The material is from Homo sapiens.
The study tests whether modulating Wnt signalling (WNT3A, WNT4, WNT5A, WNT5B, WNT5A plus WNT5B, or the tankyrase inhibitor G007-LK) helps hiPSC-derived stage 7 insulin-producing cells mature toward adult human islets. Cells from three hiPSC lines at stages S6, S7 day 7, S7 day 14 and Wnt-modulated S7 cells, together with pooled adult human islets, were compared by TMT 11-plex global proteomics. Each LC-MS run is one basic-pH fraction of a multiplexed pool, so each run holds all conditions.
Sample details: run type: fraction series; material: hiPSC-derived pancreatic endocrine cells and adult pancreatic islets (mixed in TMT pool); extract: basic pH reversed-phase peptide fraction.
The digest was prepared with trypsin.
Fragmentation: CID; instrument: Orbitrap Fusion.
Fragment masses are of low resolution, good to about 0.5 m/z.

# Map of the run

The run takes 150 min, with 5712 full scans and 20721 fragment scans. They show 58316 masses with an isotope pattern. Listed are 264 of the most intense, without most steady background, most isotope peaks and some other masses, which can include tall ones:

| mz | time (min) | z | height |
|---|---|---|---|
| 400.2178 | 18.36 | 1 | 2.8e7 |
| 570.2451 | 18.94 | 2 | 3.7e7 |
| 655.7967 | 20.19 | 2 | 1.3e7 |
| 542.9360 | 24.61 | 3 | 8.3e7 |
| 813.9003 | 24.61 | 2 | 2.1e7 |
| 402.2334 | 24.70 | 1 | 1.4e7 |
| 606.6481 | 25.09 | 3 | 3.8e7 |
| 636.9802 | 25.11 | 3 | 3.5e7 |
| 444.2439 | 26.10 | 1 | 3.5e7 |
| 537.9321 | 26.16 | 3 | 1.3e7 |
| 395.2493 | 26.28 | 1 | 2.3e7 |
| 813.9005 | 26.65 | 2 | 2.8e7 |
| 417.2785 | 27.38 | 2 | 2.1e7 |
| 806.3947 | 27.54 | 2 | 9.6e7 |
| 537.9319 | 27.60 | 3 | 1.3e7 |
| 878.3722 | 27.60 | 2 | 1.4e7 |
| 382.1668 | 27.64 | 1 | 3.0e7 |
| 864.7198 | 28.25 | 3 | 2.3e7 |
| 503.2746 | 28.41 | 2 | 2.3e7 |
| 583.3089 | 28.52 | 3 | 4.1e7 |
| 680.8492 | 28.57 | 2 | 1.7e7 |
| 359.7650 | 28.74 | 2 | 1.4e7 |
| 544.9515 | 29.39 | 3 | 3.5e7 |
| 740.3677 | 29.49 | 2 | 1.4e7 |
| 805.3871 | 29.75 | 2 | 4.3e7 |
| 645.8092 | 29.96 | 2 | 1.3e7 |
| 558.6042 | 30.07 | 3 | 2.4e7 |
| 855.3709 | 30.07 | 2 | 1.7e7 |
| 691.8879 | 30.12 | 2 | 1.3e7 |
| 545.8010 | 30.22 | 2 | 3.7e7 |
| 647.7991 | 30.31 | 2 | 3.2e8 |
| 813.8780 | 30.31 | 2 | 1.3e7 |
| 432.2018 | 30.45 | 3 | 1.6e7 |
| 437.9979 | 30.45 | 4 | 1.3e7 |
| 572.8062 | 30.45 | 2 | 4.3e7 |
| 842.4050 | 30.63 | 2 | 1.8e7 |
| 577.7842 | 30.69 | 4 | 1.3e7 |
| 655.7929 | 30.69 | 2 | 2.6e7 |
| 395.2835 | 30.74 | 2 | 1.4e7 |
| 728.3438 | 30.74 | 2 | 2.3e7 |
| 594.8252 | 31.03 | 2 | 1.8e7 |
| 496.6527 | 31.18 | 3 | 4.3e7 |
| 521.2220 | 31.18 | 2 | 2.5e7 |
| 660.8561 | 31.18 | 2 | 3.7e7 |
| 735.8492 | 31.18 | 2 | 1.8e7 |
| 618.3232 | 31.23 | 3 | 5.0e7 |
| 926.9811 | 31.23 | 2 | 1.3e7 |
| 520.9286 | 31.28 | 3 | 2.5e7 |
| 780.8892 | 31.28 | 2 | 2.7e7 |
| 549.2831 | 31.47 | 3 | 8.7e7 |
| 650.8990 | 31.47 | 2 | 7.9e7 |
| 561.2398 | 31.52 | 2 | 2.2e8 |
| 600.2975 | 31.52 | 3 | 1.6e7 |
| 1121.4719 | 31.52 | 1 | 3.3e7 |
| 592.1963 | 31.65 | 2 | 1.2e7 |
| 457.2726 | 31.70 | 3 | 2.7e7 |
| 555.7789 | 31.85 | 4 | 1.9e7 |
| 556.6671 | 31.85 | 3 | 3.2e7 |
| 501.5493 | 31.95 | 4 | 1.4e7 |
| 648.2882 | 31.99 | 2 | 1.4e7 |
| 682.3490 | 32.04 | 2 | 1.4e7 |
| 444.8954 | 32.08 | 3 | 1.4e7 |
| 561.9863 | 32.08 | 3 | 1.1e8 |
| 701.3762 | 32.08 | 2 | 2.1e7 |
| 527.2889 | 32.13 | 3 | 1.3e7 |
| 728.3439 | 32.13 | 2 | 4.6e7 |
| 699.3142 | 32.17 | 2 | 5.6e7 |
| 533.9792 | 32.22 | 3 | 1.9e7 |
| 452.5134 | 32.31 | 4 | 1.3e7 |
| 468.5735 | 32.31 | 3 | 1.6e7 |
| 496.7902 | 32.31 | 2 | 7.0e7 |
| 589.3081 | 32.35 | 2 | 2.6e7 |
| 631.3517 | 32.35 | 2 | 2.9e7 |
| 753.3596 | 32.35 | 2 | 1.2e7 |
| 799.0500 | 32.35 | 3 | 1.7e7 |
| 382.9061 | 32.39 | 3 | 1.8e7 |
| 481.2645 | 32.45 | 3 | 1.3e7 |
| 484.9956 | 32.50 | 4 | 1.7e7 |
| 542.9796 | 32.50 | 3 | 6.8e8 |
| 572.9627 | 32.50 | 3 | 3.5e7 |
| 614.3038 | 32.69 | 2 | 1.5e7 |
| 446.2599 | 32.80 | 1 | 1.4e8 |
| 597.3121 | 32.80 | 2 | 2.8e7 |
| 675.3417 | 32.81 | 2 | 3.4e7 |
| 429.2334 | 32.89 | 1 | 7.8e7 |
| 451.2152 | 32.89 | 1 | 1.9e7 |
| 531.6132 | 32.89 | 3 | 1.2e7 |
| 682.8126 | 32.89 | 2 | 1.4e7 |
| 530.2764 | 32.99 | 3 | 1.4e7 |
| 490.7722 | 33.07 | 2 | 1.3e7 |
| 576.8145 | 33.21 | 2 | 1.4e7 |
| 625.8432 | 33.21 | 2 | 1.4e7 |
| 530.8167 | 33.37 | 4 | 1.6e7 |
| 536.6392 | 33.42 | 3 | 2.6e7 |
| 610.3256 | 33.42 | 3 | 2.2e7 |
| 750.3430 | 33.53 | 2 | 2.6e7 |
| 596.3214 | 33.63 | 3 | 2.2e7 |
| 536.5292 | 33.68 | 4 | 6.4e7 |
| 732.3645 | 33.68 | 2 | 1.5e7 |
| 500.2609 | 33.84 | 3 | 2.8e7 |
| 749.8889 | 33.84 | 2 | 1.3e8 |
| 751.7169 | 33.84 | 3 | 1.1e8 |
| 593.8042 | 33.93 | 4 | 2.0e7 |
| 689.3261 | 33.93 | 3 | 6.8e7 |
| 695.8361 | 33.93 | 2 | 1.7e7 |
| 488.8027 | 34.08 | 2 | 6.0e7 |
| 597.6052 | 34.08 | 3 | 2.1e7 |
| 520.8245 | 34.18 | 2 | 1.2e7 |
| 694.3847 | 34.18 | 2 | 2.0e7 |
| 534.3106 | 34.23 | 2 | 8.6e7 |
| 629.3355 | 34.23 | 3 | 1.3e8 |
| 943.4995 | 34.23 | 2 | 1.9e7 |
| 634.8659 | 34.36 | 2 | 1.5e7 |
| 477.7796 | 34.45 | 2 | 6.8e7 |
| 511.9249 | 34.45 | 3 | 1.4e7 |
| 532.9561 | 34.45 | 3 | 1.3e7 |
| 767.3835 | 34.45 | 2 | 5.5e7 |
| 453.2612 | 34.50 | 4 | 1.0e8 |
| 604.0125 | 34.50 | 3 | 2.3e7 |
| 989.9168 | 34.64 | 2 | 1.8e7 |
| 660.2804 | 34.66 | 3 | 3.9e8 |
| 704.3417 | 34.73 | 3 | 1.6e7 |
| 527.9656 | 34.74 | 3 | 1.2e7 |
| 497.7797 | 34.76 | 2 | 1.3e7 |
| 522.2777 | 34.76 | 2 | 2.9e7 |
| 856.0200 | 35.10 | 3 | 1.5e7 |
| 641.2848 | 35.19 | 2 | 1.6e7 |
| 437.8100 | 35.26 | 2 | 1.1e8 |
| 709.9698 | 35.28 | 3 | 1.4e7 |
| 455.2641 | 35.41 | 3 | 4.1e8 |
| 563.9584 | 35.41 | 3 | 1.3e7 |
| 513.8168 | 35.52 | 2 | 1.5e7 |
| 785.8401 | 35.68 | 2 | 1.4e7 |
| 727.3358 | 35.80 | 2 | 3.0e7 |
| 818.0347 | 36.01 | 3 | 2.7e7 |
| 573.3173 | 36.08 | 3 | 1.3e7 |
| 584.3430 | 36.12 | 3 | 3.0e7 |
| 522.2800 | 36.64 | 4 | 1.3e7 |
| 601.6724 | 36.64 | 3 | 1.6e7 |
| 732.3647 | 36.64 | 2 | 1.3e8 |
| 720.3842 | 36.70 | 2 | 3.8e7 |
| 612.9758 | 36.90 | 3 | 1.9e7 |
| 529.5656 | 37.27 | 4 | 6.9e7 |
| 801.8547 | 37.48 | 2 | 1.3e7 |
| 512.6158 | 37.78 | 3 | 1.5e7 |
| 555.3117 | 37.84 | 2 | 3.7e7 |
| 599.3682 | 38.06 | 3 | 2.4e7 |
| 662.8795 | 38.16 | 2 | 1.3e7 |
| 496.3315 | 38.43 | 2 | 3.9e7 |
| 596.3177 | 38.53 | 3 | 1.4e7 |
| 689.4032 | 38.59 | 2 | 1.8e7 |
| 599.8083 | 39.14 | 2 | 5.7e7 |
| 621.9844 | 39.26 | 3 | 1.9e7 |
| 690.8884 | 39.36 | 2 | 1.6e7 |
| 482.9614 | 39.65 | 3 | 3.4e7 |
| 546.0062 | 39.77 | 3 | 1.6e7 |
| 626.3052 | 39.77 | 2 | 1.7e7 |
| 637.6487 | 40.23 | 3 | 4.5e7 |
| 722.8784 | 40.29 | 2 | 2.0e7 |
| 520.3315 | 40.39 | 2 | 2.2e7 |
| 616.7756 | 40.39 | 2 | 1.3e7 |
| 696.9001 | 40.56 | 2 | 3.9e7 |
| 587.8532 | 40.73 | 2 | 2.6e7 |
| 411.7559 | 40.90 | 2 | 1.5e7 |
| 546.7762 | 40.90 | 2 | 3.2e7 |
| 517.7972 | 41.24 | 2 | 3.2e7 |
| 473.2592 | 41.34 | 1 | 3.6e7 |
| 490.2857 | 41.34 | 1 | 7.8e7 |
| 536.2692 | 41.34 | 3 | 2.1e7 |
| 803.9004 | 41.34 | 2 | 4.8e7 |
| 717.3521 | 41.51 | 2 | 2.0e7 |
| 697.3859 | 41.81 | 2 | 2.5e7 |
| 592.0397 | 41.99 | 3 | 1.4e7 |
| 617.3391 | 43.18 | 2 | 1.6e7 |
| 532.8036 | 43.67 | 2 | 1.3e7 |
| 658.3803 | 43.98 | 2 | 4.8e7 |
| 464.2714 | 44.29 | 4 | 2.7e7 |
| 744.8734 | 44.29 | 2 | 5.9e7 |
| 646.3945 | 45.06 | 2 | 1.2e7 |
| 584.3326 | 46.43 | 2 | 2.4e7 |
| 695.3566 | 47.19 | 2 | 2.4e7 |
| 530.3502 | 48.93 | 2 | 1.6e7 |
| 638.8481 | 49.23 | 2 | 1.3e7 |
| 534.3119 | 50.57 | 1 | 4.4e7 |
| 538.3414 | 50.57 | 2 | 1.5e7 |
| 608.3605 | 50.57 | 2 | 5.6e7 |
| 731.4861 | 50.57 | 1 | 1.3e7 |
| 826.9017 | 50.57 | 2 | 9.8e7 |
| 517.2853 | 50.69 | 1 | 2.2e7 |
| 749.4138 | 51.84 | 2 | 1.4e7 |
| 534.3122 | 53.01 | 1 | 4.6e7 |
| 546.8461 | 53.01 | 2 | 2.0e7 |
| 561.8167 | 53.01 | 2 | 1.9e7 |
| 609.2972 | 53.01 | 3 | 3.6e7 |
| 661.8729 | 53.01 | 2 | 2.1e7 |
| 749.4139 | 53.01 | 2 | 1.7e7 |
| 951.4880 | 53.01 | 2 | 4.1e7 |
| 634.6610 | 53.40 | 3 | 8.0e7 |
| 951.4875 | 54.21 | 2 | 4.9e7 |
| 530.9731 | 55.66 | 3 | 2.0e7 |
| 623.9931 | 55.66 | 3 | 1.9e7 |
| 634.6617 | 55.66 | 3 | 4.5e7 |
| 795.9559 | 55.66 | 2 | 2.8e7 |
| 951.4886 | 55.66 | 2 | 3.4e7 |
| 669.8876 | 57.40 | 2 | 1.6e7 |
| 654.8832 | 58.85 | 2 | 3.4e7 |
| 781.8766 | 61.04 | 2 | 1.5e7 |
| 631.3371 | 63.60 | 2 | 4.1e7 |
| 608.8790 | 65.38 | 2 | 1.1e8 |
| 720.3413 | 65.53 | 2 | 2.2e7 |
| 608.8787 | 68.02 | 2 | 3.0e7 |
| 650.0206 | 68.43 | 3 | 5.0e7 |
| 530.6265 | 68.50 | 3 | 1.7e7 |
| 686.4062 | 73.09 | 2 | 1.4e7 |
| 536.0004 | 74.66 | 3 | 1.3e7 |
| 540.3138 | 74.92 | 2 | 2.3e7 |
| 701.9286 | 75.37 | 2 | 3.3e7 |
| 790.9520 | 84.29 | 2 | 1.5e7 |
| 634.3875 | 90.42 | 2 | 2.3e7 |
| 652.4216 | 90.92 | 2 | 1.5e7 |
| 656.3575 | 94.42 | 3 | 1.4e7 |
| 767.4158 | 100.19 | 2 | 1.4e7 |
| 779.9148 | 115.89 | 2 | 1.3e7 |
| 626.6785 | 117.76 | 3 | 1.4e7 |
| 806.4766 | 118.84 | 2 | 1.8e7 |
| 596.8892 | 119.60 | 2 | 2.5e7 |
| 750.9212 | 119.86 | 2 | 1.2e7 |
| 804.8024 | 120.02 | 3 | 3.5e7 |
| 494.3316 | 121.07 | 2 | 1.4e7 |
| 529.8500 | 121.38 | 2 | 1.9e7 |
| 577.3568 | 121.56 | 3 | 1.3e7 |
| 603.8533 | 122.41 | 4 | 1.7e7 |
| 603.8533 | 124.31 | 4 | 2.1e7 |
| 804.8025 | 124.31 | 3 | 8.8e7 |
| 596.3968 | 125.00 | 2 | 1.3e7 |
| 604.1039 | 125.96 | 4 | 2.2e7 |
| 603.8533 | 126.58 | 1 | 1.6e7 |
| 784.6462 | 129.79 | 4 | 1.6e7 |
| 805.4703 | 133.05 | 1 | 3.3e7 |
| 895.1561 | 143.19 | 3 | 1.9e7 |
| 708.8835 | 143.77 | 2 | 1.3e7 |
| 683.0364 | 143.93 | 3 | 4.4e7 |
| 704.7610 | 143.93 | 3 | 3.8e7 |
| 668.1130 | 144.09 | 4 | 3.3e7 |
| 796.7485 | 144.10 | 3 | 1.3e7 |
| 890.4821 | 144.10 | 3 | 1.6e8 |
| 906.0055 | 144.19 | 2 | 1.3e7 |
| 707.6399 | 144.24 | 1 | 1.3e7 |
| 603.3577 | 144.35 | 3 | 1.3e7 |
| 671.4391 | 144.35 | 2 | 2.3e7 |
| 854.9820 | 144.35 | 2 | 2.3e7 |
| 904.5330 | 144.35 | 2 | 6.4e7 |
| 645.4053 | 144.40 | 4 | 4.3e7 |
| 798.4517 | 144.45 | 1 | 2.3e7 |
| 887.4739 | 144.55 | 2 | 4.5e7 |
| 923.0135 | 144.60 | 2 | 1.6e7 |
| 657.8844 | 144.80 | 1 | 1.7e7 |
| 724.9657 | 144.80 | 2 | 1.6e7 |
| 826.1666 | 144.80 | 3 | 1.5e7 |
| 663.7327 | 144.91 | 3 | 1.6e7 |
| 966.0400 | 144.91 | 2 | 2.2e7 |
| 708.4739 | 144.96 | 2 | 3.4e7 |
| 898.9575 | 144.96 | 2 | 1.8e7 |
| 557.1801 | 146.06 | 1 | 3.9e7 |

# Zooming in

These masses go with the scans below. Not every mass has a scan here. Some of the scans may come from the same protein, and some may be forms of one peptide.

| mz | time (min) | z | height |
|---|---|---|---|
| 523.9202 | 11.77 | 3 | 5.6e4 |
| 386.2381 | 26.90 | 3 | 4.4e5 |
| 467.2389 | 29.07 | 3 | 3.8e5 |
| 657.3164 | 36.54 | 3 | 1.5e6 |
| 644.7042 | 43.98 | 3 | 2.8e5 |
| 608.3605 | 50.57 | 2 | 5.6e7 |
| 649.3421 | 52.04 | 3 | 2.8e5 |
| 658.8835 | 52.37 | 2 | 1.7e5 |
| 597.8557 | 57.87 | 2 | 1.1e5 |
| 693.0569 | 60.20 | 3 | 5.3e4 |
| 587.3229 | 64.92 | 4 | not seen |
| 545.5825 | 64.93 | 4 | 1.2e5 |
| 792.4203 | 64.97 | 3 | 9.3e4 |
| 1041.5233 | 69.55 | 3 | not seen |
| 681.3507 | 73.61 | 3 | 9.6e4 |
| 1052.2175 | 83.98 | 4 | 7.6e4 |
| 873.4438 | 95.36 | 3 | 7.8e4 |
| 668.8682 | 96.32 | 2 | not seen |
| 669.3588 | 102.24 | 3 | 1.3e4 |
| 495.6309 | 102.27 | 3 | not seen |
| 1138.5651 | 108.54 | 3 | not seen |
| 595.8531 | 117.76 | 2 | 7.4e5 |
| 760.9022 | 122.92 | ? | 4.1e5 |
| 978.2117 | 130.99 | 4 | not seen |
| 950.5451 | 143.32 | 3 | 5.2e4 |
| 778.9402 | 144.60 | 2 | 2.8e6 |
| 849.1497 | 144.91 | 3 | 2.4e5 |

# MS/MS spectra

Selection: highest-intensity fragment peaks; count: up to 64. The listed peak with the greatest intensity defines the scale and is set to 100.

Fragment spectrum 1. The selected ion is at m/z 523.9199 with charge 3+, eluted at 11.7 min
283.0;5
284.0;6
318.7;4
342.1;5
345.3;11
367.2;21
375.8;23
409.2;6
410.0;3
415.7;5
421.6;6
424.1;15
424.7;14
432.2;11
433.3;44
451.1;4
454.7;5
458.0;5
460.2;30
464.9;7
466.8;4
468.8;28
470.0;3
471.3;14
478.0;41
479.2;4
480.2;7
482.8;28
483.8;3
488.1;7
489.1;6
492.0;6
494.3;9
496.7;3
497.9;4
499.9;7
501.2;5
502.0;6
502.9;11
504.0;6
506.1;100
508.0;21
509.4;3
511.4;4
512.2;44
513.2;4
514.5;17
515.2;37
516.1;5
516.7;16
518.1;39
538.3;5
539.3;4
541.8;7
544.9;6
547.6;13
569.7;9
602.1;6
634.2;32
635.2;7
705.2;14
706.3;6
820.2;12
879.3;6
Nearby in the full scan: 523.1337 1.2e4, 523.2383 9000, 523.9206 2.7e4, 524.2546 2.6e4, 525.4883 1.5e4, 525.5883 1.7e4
Labelled peaks: b8 2+ 512.2, b6 2+ 433.3, prec-H2O 3+ 518.1, y6 634.2, b7 2+ 468.8, b5 2+ 375.8, b1 367.2, y10 2+ 516.7, b6-H2O 2+ 424.1, y7 705.2, y8 820.2, y4 432.2, b9 2+ 569.7, y6 13C 635.2, y7 13C 706.3
Sequences that fit:
- [TMT6plex]-HN[Deamidated]GPNDASDGTVR, good
- [TMT6plex]-HNGPN[Deamidated]DASDGTVR, speculative
The site of the modification is ambiguous.
From: Heterogeneous nuclear ribonucleoprotein H3 (HNRNPH3, P31942)

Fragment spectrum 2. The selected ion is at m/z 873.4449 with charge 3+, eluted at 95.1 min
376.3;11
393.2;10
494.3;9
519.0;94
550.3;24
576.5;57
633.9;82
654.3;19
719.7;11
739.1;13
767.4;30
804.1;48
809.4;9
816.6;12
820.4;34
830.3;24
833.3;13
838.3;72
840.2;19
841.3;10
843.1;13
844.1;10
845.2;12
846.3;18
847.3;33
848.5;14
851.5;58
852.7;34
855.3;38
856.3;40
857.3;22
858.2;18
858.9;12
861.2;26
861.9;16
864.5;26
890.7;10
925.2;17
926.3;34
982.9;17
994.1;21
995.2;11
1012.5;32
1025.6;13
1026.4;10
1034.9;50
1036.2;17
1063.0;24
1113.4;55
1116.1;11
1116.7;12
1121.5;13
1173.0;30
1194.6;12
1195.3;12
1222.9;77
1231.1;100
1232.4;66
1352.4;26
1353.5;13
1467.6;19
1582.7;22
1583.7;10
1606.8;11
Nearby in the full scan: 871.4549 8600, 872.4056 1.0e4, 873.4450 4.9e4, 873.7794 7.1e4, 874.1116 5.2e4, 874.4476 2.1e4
Labelled peaks: y6 2+ 519.0, y8 2+ 633.9, b18 2+ 1222.9, b5 838.3, y7 2+ 576.5, y18 2+ 1113.4, b15 2+ 1034.9, y12 2+ 804.1, y15 2+ 926.3, b5-H2O 820.4, y13 2+ 847.3, b7 1012.5, b4 767.4, b17 2+ 1173.0, y17 2+ 1063.0, y4 550.3, b13 1582.7, b3 654.3, b12 1467.6, y16 2+ 982.9, b16 2+ 1116.7, y10 2+ 719.7, y12 1606.8, b1 393.2, b13 13C 1583.7, b2 494.3
Sequences that fit:
- [TMT6plex]-YTC[Carbamidomethyl]LASSPAGDDDK[TMT6plex]EYLVR, firm
From: Hemicentin-1 (HMCN1, Q96RW7)

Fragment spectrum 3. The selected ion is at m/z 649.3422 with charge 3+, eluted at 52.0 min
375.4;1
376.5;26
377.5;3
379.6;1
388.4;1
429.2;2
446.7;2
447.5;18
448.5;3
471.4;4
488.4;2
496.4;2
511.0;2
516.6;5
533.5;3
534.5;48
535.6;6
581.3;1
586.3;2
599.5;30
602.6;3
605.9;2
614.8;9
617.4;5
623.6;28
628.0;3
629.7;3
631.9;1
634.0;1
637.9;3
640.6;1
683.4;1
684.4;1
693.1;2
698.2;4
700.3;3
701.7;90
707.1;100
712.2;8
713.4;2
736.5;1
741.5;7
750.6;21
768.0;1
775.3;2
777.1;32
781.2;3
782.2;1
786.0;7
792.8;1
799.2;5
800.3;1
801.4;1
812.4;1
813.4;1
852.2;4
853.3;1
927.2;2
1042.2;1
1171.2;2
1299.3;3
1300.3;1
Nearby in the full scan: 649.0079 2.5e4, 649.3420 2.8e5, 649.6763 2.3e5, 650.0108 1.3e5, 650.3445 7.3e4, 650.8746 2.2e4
Labelled peaks: b11 2+ 707.1, b5 701.7, y3 534.5, b13-H2O 2+ 777.1, y9 2+ 623.6, y1 376.5, b12 2+ 750.6, y2 447.5, y9-H2O 2+ 614.8, b12-H2O 2+ 741.5, b13 2+ 786.0, y3 13C 535.6, y3-H2O 516.6, b11-H2O 2+ 698.2, y4-H2O 629.7, y2 13C 448.5, b4 602.6, y1 13C 377.5
Sequences that fit:
- [TMT6plex]-N[Deamidated]GEAVPEDEQISAK[TMT6plex], good
From: Kinesin heavy chain isoform 5C (KIF5C, O60282)

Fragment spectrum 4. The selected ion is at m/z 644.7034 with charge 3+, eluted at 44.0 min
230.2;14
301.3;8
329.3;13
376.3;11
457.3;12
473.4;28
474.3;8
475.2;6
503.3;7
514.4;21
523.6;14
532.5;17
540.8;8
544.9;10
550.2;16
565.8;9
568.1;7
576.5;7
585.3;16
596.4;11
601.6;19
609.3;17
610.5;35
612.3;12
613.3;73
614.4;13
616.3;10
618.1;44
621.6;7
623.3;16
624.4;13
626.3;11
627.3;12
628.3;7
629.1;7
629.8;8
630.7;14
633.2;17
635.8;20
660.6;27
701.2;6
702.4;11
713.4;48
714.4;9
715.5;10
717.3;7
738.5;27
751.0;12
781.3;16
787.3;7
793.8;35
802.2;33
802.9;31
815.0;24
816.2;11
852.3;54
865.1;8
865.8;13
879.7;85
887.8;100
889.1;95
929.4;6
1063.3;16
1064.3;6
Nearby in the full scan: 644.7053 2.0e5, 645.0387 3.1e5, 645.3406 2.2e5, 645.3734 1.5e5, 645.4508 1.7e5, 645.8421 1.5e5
Labelled peaks: b15 2+ 879.7, b4 613.3, b7 852.3, y6 713.4, b10 2+ 610.5, y15 2+ 802.2, y14 2+ 738.5, y12 2+ 660.6, b14 2+ 815.0, b3 514.4, b10-H2O 2+ 601.6, a4 585.3, b6 781.3, b1 329.3, b4 13C 614.4, b13 2+ 751.0, y11 2+ 612.3, b2 457.3, y5 616.3, b12 2+ 715.5, y6 13C 714.4, a1 301.3, y9 2+ 540.8, y10 2+ 576.5, y4 503.3
Sequences that fit:
- [TMT6plex]-VQGVPAAPNRPIAQER, firm
From: Kalirin (KALRN, O60229)

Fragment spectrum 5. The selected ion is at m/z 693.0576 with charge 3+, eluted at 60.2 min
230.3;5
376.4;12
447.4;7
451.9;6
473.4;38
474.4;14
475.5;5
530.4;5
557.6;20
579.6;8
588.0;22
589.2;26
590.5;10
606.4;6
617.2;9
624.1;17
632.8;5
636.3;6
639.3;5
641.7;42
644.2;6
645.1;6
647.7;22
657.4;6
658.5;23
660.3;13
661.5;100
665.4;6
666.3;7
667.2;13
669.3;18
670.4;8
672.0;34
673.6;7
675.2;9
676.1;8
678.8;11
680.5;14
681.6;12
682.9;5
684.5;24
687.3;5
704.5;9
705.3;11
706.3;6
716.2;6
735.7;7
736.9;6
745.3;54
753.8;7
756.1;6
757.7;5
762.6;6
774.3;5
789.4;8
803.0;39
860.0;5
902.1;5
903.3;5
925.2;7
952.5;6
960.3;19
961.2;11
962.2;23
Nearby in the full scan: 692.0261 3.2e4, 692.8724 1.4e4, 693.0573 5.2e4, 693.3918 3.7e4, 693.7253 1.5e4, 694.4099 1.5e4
Labelled peaks: b8 2+ 661.5, y10 2+ 745.3, y2 473.4, b3 589.2, b7 2+ 588.0, y4 669.3, y1 376.4, b9 2+ 705.3, y4 13C 670.4, y12 2+ 860.0
Sequences that fit:
- [TMT6plex]-EDDGK[TMT6plex]GNFSPVPK[TMT6plex], firm
From: Rab GTPase-activating protein 1-like (RABGAP1L, Q5R372)

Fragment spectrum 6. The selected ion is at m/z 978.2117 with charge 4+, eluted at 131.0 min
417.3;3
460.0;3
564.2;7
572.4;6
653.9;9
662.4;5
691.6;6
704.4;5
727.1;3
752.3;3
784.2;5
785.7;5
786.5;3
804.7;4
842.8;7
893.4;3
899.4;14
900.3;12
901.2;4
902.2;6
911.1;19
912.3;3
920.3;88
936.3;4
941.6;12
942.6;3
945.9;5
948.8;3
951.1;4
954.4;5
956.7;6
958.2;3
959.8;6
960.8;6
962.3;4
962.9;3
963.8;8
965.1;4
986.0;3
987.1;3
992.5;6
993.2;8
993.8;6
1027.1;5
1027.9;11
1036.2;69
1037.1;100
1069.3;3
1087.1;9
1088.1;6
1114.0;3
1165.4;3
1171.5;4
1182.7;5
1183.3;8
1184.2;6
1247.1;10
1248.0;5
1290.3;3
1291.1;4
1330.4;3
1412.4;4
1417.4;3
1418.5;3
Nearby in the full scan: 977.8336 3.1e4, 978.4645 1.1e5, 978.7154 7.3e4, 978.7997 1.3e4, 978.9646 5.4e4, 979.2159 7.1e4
Labelled peaks: y16 2+ 920.3, b15 2+ 1036.2, y16-H2O 2+ 911.1, y7 899.4, b15-NH3 2+ or b15-H2O 2+ 1027.9, b19 2+ 1247.1, b9 2+ 653.9, y4 564.2, y6 784.2, b22 2+ 1412.4, y12 13C 1418.5, y12 1417.4, y11 1330.4
Sequences that fit:
- [TMT6plex]-RPYTGNPQYTYNNWSPPVQSNETSN[Deamidated]GYFLER, good
From: Ubiquitin carboxyl-terminal hydrolase 9X (USP9X, Q93008)

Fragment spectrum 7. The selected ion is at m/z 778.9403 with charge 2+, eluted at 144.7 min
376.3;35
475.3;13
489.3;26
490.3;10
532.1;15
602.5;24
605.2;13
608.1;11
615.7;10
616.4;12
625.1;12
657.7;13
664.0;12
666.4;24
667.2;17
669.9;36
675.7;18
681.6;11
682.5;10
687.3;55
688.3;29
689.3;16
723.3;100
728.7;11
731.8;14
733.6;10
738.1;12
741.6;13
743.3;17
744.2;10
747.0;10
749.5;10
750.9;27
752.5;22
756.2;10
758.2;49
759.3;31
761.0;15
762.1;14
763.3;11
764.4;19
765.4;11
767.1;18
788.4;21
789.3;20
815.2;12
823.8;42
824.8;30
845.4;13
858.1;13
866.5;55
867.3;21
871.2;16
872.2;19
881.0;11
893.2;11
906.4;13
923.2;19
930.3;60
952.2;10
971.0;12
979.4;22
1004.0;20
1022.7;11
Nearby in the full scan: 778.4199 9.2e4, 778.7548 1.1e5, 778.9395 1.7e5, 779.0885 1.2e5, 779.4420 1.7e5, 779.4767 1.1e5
Labelled peaks: b5 866.5, y1 376.3, b6 979.4, b5 13C 867.3, b3 605.2
Sequences that fit:
- [TMT6plex]-DFINFISDK[TMT6plex], speculative
From: Thioredoxin-related transmembrane protein 1 (TMX1, Q9H3N1), if the peptide is right

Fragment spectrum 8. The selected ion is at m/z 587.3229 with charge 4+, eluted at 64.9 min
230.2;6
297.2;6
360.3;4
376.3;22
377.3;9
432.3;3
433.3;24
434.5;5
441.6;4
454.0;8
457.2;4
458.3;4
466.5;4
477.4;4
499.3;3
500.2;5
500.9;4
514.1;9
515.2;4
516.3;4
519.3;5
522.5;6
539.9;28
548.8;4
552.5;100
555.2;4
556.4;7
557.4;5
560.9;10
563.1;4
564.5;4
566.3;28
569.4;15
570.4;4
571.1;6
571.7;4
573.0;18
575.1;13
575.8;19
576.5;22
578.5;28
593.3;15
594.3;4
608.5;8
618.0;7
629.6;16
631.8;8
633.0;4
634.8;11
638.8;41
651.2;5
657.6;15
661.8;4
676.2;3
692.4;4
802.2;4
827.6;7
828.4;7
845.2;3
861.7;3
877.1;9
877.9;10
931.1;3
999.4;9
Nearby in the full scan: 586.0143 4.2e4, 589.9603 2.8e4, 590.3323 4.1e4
Labelled peaks: b11 3+ 552.5, b13 3+ 638.8, b6 2+ 539.9, y2 433.3, y1 376.3, y3 593.3, y11 3+ or y3-H2O 575.1, y9 2+ 634.8, b12 2+ 877.9, b10 3+ 514.1, y3 13C 594.3, y4 692.4
Sequences that fit:
- [TMT6plex]-SHLGPK[TMT6plex]PFGC[Carbamidomethyl]DVC[Carbamidomethyl]GK[TMT6plex], firm
From: Zinc finger protein 48 (ZNF48, Q96MX3)

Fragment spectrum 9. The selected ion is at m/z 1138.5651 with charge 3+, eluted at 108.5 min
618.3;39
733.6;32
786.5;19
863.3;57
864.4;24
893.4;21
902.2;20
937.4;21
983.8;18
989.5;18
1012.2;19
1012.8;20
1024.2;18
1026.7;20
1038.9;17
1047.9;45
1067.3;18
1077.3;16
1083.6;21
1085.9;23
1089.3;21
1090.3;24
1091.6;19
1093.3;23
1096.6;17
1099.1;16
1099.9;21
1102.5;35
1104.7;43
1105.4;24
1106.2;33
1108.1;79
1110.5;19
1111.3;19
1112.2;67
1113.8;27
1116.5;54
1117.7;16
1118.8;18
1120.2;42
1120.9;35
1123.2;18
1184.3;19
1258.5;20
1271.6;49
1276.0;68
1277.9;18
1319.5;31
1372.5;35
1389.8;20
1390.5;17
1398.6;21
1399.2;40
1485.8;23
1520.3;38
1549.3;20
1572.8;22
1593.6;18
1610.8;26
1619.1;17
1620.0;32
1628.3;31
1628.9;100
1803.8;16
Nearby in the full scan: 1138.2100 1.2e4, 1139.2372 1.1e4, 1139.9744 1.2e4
Labelled peaks: y20 2+ 1276.0, b6 863.3, b9-H2O 1116.5, y7 1271.6, y15 2+ 1047.9, y23 2+ 1399.2, b3 618.3, y8 1372.5, y2 733.6, b11 or y21 2+ 1319.5, b14 1610.8, y16 2+ 1105.4, b6 13C 864.4, y9 1485.8, y10 1572.8, y4 937.4, y23-H2O 2+ 1389.8, b23-H2O 2+ 1258.5, y25 2+ 1549.3, y18 2+ 1184.3, y13 2+ 983.8, b12 1390.5, b9-H2O 13C 1117.7, y12 1803.8
Sequences that fit:
- [TMT6plex]-SWDTGSPSSANAGYC[Carbamidomethyl]ASLTSC[Carbamidomethyl]SGFK[TMT6plex]K[TMT6plex], firm
From: Lithostathine-1-beta (REG1B, P48304)

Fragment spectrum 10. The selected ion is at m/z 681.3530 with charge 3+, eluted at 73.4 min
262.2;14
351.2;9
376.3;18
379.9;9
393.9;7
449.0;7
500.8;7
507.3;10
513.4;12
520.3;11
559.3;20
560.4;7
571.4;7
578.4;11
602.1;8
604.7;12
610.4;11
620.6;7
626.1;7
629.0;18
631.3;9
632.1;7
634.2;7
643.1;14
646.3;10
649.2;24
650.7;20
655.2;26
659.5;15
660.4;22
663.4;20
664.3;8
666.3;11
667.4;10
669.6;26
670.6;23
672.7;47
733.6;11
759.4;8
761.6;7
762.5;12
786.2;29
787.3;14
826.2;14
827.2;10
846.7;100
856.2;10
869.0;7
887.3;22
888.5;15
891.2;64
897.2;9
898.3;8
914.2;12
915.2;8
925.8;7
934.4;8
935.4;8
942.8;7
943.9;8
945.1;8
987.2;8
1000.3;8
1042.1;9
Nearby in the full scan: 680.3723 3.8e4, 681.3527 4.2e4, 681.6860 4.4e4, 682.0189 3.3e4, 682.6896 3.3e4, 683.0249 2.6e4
Labelled peaks: b13 2+ 891.2, b4 672.7, y6 786.2, y5 649.2, b6 887.3, b3 559.3, b9 2+ 629.0, y2 262.2, y6 13C 787.3, y7 914.2, y4 520.3, y9 2+ 578.4, y5-H2O 631.3, b14 2+ 934.4, y7 13C 915.2, b5 759.4, y6 2+ 393.9, b7 2+ 500.8, b3 13C 560.4
Sequences that fit:
- [TMT6plex]-SELLSQLQQHEEESR, firm
From: Small ribosomal subunit protein mS31 (MRPS31, Q92665)

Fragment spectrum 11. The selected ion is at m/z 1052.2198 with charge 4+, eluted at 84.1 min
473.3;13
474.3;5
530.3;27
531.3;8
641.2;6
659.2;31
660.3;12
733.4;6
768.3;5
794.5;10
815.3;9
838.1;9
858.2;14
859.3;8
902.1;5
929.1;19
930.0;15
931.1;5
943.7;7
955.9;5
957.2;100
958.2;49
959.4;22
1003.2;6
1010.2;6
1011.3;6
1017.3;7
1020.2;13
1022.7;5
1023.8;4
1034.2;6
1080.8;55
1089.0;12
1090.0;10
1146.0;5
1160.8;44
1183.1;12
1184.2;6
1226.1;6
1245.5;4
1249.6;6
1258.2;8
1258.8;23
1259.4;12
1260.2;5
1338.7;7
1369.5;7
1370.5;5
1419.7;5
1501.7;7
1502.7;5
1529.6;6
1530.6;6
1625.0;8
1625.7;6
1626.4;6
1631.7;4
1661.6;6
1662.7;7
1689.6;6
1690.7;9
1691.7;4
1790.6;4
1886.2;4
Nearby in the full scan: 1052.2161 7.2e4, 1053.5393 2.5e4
Labelled peaks: b7 957.2, y19 2+ 1080.8, b7 13C 958.2, y20 2+ 1160.8, y4 659.2, y3 530.3, y22 2+ 1258.8, b6 858.2, y2 473.3, y4 13C 660.3, y13 2+ 794.5, y14 2+ 838.1, y6 815.3, y3 13C 531.3, b6 13C 859.3, y8 1017.3, b11 1369.5, y23 2+ 1338.7, b13 1689.6, b12 1529.6, b12 13C 1530.6, y22-H2O 2+ 1249.6, b11 13C 1370.5, y2 13C 474.3
Sequences that fit:
- [TMT6plex]-NC[Carbamidomethyl]PGAEVPEGEC[Carbamidomethyl]C[Carbamidomethyl]PVC[Carbamidomethyl]PDGSESPTDQETTGVEGPK[TMT6plex] at M+1, good
From: Collagen alpha-1(I) chain (COL1A1, P02452)

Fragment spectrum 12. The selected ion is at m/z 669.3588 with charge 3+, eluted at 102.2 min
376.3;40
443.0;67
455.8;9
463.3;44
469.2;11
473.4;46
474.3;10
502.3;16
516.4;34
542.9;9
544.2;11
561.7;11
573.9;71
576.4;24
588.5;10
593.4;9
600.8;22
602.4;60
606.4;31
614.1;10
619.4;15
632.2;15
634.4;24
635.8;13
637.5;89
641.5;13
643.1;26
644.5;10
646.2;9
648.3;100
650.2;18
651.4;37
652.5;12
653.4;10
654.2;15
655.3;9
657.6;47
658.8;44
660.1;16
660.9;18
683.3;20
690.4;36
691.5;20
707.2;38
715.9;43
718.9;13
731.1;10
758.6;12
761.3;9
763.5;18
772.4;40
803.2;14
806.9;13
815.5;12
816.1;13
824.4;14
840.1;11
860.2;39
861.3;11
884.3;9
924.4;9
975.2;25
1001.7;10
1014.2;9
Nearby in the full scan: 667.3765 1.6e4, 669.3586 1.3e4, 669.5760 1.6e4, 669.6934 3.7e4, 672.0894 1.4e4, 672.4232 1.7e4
Labelled peaks: b8 2+ 573.9, b6 2+ 443.0, b9 2+ 602.4, y2 463.3, b10 2+ 658.8, b11 2+ 715.9, b12 2+ 772.4, y1 376.3, y4 690.4, b7 2+ 516.4, y3 576.4, y4 13C 691.5, b12-H2O 2+ 763.5, y9 2+ 619.4, b13 2+ 816.1, b9-H2O 2+ 593.4
Sequences that fit:
- [TMT6plex]-DSLSHDFN[Deamidated]GLNLSK[TMT6plex], firm
From: Regulator of nonsense transcripts 2 (UPF2, Q9HAU5)

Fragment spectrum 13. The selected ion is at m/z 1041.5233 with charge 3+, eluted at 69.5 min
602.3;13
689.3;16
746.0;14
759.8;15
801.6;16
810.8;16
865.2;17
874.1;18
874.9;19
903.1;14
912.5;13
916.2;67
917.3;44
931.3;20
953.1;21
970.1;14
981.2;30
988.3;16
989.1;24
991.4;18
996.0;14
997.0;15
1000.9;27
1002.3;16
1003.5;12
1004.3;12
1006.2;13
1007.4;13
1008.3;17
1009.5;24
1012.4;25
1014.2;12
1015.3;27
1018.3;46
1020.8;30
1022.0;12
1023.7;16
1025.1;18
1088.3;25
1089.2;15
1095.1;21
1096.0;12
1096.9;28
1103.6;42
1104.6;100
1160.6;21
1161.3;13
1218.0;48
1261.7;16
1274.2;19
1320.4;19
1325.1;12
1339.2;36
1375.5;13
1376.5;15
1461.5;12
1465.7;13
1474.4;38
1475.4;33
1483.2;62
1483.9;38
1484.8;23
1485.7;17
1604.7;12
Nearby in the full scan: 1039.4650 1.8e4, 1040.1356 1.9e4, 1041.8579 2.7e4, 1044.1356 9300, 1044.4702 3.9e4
Labelled peaks: y8 916.2, y20 2+ or b19 2+ 1218.0, b15 2+ 1018.3, y8 13C 917.3, b17 2+ 1103.6, b24 2+ 1474.4, y16 2+ 981.2, y10 1088.3, b18 2+ 1160.6, b17-H2O 2+ 1095.1, b7 931.3, b20 2+ 1274.2, y6 or b5 689.3, b10 2+ 759.8, y10 13C 1089.2, b13 2+ 903.1, y13 1375.5, b9 1161.3, b24-H2O 2+ 1465.7, y15 1604.7
Sequences that fit:
- [TMT6plex]-GGEESLETEK[TMT6plex]TQGTEGDLNLEQGSR, firm
From: Paralemmin-3 (PALM3, A6NDB9)

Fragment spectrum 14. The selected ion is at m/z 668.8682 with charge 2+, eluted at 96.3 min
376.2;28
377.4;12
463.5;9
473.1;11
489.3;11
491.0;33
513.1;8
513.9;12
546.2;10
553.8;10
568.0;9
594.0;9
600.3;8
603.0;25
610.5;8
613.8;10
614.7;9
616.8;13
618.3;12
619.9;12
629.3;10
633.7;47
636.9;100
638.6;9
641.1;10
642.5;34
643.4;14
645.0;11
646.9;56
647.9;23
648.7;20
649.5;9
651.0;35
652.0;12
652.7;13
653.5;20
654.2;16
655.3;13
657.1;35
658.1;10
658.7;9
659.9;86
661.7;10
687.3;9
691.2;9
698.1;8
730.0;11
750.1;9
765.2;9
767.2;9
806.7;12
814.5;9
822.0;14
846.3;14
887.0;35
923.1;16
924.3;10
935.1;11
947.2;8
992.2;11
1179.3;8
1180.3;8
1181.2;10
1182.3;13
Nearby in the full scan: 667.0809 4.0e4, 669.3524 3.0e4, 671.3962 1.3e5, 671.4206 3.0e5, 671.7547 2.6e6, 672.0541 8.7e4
Labelled peaks: prec-H2O 2+ 659.9, b2 491.0, y8 846.3, b7 992.2, b2-H2O 473.1, b6 935.1, b4 691.2, y9 947.2
Sequences that fit:
- [TMT6plex]-C[Carbamidomethyl]TSLMLGLGR, tentative
From: Serine/threonine-protein kinase MRCK gamma (CDC42BPG, Q6DT37), if the peptide is right

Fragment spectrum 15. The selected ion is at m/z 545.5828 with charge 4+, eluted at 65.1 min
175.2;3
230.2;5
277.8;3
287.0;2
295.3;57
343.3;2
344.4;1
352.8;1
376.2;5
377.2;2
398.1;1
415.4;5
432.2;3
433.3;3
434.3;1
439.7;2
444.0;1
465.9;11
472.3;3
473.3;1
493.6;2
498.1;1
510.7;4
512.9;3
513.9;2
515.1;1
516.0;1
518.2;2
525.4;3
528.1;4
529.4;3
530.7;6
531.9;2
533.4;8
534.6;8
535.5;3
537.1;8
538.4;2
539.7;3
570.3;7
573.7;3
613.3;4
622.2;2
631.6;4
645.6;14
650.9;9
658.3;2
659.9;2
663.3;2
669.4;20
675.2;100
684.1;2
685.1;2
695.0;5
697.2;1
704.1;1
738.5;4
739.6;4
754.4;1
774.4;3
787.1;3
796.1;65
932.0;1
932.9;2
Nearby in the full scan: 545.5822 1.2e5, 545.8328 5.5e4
Labelled peaks: b10 2+ 796.1, y3 2+ 295.3, b12 3+ 669.4, b7 2+ 645.6, b4 2+ 465.9, b8 2+ 695.0, b9 2+ 738.5, b2 472.3, y5-NH3 774.4, y1 175.2
Sequences that fit:
- [TMT6plex]-LETK[TMT6plex]YPVVSDGK[TMT6plex]R, firm
From: Procollagen-lysine,2-oxoglutarate 5-dioxygenase 1 (PLOD1, Q02809)

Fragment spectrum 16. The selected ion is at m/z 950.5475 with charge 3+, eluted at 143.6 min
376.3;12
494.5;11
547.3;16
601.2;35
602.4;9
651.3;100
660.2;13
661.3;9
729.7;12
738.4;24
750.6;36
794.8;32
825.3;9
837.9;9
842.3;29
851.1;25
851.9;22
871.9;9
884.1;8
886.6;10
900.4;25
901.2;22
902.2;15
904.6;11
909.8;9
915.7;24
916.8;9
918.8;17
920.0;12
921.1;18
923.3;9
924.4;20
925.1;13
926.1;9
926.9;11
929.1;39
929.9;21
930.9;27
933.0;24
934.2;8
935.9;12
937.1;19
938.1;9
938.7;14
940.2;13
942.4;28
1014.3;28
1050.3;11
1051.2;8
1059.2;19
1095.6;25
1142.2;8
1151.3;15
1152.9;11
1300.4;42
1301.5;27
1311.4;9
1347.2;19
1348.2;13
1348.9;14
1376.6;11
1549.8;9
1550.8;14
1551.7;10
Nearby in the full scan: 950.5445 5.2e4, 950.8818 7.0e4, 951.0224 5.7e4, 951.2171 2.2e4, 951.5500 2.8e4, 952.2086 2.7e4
Labelled peaks: b8 2+ 651.3, b15 2+ 1014.3, b13 2+ 900.4, b12 2+ 851.1, b16 2+ 1095.6, b10 2+ 738.4, y3 547.3, y4 660.2, y1 376.3, b5 2+ 494.5, y12 1549.8
Sequences that fit:
- [TMT6plex]-TVLSK[TMT6plex]PTDSSPEVINYLGNK[TMT6plex], firm
From: Serine/threonine-protein kinase SMG1 (SMG1, Q96Q15)

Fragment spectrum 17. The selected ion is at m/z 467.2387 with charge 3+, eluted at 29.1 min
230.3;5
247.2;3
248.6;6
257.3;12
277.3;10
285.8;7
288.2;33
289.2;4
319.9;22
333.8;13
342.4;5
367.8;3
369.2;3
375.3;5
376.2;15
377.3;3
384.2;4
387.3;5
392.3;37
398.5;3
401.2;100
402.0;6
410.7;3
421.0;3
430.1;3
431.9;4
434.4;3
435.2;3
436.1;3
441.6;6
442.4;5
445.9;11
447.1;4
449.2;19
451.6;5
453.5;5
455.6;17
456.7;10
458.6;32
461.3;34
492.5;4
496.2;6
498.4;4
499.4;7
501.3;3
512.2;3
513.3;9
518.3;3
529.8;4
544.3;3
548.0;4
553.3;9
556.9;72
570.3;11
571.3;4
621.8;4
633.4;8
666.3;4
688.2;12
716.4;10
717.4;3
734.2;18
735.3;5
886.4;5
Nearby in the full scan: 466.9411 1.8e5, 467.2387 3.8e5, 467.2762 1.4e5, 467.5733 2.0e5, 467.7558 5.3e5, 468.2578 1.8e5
Labelled peaks: b8 2+ 556.9, prec-H2O 3+ 461.3, y2 288.2, y6 734.2, b4 2+ 333.8, y6-H2O 716.4, b3 2+ 277.3, b3 553.3, y5 633.4, b7 2+ 499.4, b2 496.2, y6 13C 735.3, b4 666.3, b5 2+ 384.2, y4 518.3, y6-H2O 13C 717.4, y6 2+ 367.8
Sequences that fit:
- [TMT6plex]-EHGITDDDLR, firm
From: Terminal uridylyltransferase 4 (TUT4, Q5TAX3)

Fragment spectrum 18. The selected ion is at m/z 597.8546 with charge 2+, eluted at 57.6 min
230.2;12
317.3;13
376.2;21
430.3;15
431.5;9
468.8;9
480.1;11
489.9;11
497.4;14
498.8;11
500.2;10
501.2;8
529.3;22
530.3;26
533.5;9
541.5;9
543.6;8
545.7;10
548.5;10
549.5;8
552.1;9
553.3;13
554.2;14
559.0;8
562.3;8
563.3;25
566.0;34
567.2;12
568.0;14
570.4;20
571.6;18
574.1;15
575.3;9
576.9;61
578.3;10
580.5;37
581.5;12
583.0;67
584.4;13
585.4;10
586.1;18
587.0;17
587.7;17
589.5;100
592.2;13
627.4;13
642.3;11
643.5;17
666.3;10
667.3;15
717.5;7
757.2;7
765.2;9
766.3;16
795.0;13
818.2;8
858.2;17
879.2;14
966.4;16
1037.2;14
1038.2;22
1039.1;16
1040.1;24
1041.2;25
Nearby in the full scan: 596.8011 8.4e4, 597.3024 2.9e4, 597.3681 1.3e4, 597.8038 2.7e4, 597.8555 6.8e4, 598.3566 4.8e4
Labelled peaks: b3 529.3, b2 430.3, y5 553.3, b1 317.3, b4 642.3, y6 666.3
Sequences that fit:
- [TMT6plex]-SLVLGGTYR, good
From: F-box/LRR-repeat protein 12 (FBXL12, Q9NXK8)

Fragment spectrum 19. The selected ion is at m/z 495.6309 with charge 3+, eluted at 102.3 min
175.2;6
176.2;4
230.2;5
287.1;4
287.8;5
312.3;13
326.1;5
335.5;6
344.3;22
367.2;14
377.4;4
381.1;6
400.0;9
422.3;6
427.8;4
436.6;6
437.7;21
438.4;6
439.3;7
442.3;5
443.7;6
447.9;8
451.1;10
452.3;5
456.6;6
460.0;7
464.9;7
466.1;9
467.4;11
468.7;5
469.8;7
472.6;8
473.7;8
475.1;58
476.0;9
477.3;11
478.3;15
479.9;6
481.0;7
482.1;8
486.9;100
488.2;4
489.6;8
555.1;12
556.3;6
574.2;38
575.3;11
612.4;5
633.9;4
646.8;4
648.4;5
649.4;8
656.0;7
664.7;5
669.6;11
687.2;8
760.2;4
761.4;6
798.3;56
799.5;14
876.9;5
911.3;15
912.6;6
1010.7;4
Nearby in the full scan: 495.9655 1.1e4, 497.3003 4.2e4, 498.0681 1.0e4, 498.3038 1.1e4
Labelled peaks: y3 475.1, b6 798.3, y4 574.2, y5 2+ 344.3, y7 2+ 437.7, b7 911.3, b6 13C 799.5, b3 555.1, y4 13C 575.3, y8 2+ 466.1, b6 2+ or y6-H2O 2+ 400.0, y3 13C 476.0, prec-H2O 3+ 489.6, y5 687.2, b10 2+ 656.0, b3 13C 556.3, b2 442.3, b4 612.4, b8 1010.7
Sequences that fit:
- [TMT6plex]-LVLGGELVYHR, firm
From: Mitochondrial import receptor subunit TOM40B (TOMM40L, Q969M1)

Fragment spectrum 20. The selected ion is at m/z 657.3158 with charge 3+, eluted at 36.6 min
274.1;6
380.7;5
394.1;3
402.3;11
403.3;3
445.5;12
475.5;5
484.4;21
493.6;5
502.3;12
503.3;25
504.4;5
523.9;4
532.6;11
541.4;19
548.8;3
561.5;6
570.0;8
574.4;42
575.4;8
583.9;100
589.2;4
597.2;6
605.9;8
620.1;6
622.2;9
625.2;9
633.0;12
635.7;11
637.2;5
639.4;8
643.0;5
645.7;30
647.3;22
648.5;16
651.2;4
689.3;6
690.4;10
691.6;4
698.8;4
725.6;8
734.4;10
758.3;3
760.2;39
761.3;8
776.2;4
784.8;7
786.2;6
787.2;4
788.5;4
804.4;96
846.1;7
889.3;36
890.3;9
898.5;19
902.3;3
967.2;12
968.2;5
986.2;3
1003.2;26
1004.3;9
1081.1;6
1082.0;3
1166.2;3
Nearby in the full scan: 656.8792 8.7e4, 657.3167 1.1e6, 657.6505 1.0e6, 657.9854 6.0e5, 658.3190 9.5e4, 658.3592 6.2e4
Labelled peaks: b9 2+ 583.9, y7 804.4, y5 574.4, b6 760.2, b7 889.3, y4 503.3, b5 647.3, y8 2+ 484.4, y9 2+ 541.4, b15 2+ 898.5, b8 2+ 502.3, y3 402.3, b12 2+ 734.4, b7 13C 890.3, b12-H2O 2+ 725.6, y10 2+ 605.9, y5 13C 575.4, b6 13C 761.3, b13 2+ 784.8, y6 689.3, y2 274.1, y4 13C 504.4, b11 2+ 698.8, y3 13C 403.3
Sequences that fit:
- [TMT6plex]-TGSGDIENYN[Deamidated]DATQVR, good
From: Pancreatic alpha-amylase (AMY2A, P04746) (or a close relative)

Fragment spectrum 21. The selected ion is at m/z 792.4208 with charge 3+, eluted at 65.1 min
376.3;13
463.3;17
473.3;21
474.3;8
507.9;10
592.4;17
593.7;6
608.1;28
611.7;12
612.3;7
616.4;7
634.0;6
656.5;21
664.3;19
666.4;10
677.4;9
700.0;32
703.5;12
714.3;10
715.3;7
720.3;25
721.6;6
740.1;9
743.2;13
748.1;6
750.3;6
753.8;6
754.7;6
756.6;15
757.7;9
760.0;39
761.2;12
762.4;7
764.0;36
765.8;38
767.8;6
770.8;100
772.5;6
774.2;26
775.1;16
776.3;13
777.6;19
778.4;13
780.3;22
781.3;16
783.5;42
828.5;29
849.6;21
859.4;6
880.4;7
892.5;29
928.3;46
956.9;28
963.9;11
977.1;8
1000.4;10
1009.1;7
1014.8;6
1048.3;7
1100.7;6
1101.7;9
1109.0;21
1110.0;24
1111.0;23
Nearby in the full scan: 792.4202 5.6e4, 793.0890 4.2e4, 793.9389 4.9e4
Labelled peaks: b11 2+ 764.0, b10 2+ 700.0, b13 2+ 892.5, b12 2+ 828.5, b14 2+ 956.9, b8 2+ 608.1, y4 720.3, y5 849.6, b9 2+ 664.3, y2 463.3, y3 592.4, y1 376.3, b6 2+ 507.9, y13 2+ 880.4, y15 2+ 1009.1, b3 616.4, b4 772.5
Sequences that fit:
- [TMT6plex]-EQERLEAELAQEQESK[TMT6plex], firm
From: Serine/threonine-protein kinase MRCK gamma (CDC42BPG, Q6DT37)

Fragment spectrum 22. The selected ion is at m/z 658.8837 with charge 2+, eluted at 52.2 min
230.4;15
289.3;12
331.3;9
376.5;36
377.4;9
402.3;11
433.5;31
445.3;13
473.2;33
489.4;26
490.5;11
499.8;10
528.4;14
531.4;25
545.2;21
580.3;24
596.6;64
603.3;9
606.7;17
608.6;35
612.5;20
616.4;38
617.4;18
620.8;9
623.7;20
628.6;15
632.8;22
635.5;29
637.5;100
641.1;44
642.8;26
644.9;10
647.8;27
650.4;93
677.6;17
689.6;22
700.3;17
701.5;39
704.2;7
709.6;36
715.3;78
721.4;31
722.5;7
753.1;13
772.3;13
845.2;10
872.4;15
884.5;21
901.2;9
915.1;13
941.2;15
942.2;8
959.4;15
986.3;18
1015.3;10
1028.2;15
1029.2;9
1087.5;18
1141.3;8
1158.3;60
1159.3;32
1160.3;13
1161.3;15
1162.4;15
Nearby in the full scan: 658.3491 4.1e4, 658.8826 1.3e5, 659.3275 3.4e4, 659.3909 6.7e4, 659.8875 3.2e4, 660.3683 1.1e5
Labelled peaks: prec-H2O 2+ 650.4, y3 596.6, y1 376.5, y4 709.6, b3 608.6, y2 433.5, b2 445.3, b1 331.3, y1 13C 377.4
Sequences that fit:
- [TMT6plex]-TNYLYGK[TMT6plex], firm
From: Neuronal pentraxin-2 (NPTX2, P47972)

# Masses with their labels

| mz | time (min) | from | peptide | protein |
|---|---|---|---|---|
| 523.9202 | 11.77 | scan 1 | [TMT6plex]-HN[Deamidated]GPNDASDGTVR (site uncertain) | HNRNPH3 |
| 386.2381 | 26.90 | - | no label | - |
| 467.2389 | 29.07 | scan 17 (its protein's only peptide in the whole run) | [TMT6plex]-EHGITDDDLR | TUT4 (rests on one peptide) |
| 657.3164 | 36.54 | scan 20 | [TMT6plex]-TGSGDIENYN[Deamidated]DATQVR | AMY2A (or a close relative) |
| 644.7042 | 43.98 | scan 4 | [TMT6plex]-VQGVPAAPNRPIAQER | KALRN |
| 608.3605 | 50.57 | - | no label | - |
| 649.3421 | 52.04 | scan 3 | [TMT6plex]-N[Deamidated]GEAVPEDEQISAK[TMT6plex] | KIF5C |
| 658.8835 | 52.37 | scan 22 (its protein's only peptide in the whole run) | [TMT6plex]-TNYLYGK[TMT6plex] | NPTX2 (rests on one peptide) |
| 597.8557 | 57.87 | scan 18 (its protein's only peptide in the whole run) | [TMT6plex]-SLVLGGTYR | FBXL12 (rests on one peptide) |
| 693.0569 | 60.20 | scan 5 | [TMT6plex]-EDDGK[TMT6plex]GNFSPVPK[TMT6plex] | RABGAP1L |
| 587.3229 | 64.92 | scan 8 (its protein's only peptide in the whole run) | [TMT6plex]-SHLGPK[TMT6plex]PFGC[Carbamidomethyl]DVC[Carbamidomethyl]GK[TMT6plex] | ZNF48 (rests on one peptide) |
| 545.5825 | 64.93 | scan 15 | [TMT6plex]-LETK[TMT6plex]YPVVSDGK[TMT6plex]R | PLOD1 |
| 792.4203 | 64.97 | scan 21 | [TMT6plex]-EQERLEAELAQEQESK[TMT6plex] | CDC42BPG |
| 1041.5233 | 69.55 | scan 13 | [TMT6plex]-GGEESLETEK[TMT6plex]TQGTEGDLNLEQGSR | PALM3 |
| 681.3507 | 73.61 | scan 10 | [TMT6plex]-SELLSQLQQHEEESR | MRPS31 |
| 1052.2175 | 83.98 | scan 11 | [TMT6plex]-NC[Carbamidomethyl]PGAEVPEGEC[Carbamidomethyl]C[Carbamidomethyl]PVC[Carbamidomethyl]PDGSESPTDQETTGVEGPK[TMT6plex] at M+1 | COL1A1 |
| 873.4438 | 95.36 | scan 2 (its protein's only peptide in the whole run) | [TMT6plex]-YTC[Carbamidomethyl]LASSPAGDDDK[TMT6plex]EYLVR | HMCN1 (rests on one peptide) |
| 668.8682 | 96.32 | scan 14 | [TMT6plex]-C[Carbamidomethyl]TSLMLGLGR (only a guess) | CDC42BPG, if the peptide is right |
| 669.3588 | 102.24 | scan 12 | [TMT6plex]-DSLSHDFN[Deamidated]GLNLSK[TMT6plex] | UPF2 |
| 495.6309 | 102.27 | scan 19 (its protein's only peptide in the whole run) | [TMT6plex]-LVLGGELVYHR | TOMM40L (rests on one peptide) |
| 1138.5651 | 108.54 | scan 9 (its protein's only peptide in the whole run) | [TMT6plex]-SWDTGSPSSANAGYC[Carbamidomethyl]ASLTSC[Carbamidomethyl]SGFK[TMT6plex]K[TMT6plex] | REG1B (rests on one peptide) |
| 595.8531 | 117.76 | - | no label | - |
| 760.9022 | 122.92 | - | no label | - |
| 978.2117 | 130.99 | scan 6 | [TMT6plex]-RPYTGNPQYTYNNWSPPVQSNETSN[Deamidated]GYFLER | USP9X |
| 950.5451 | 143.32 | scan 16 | [TMT6plex]-TVLSK[TMT6plex]PTDSSPEVINYLGNK[TMT6plex] | SMG1 |
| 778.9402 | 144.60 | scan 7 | [TMT6plex]-DFINFISDK[TMT6plex] (only a guess) | TMX1, if the peptide is right |
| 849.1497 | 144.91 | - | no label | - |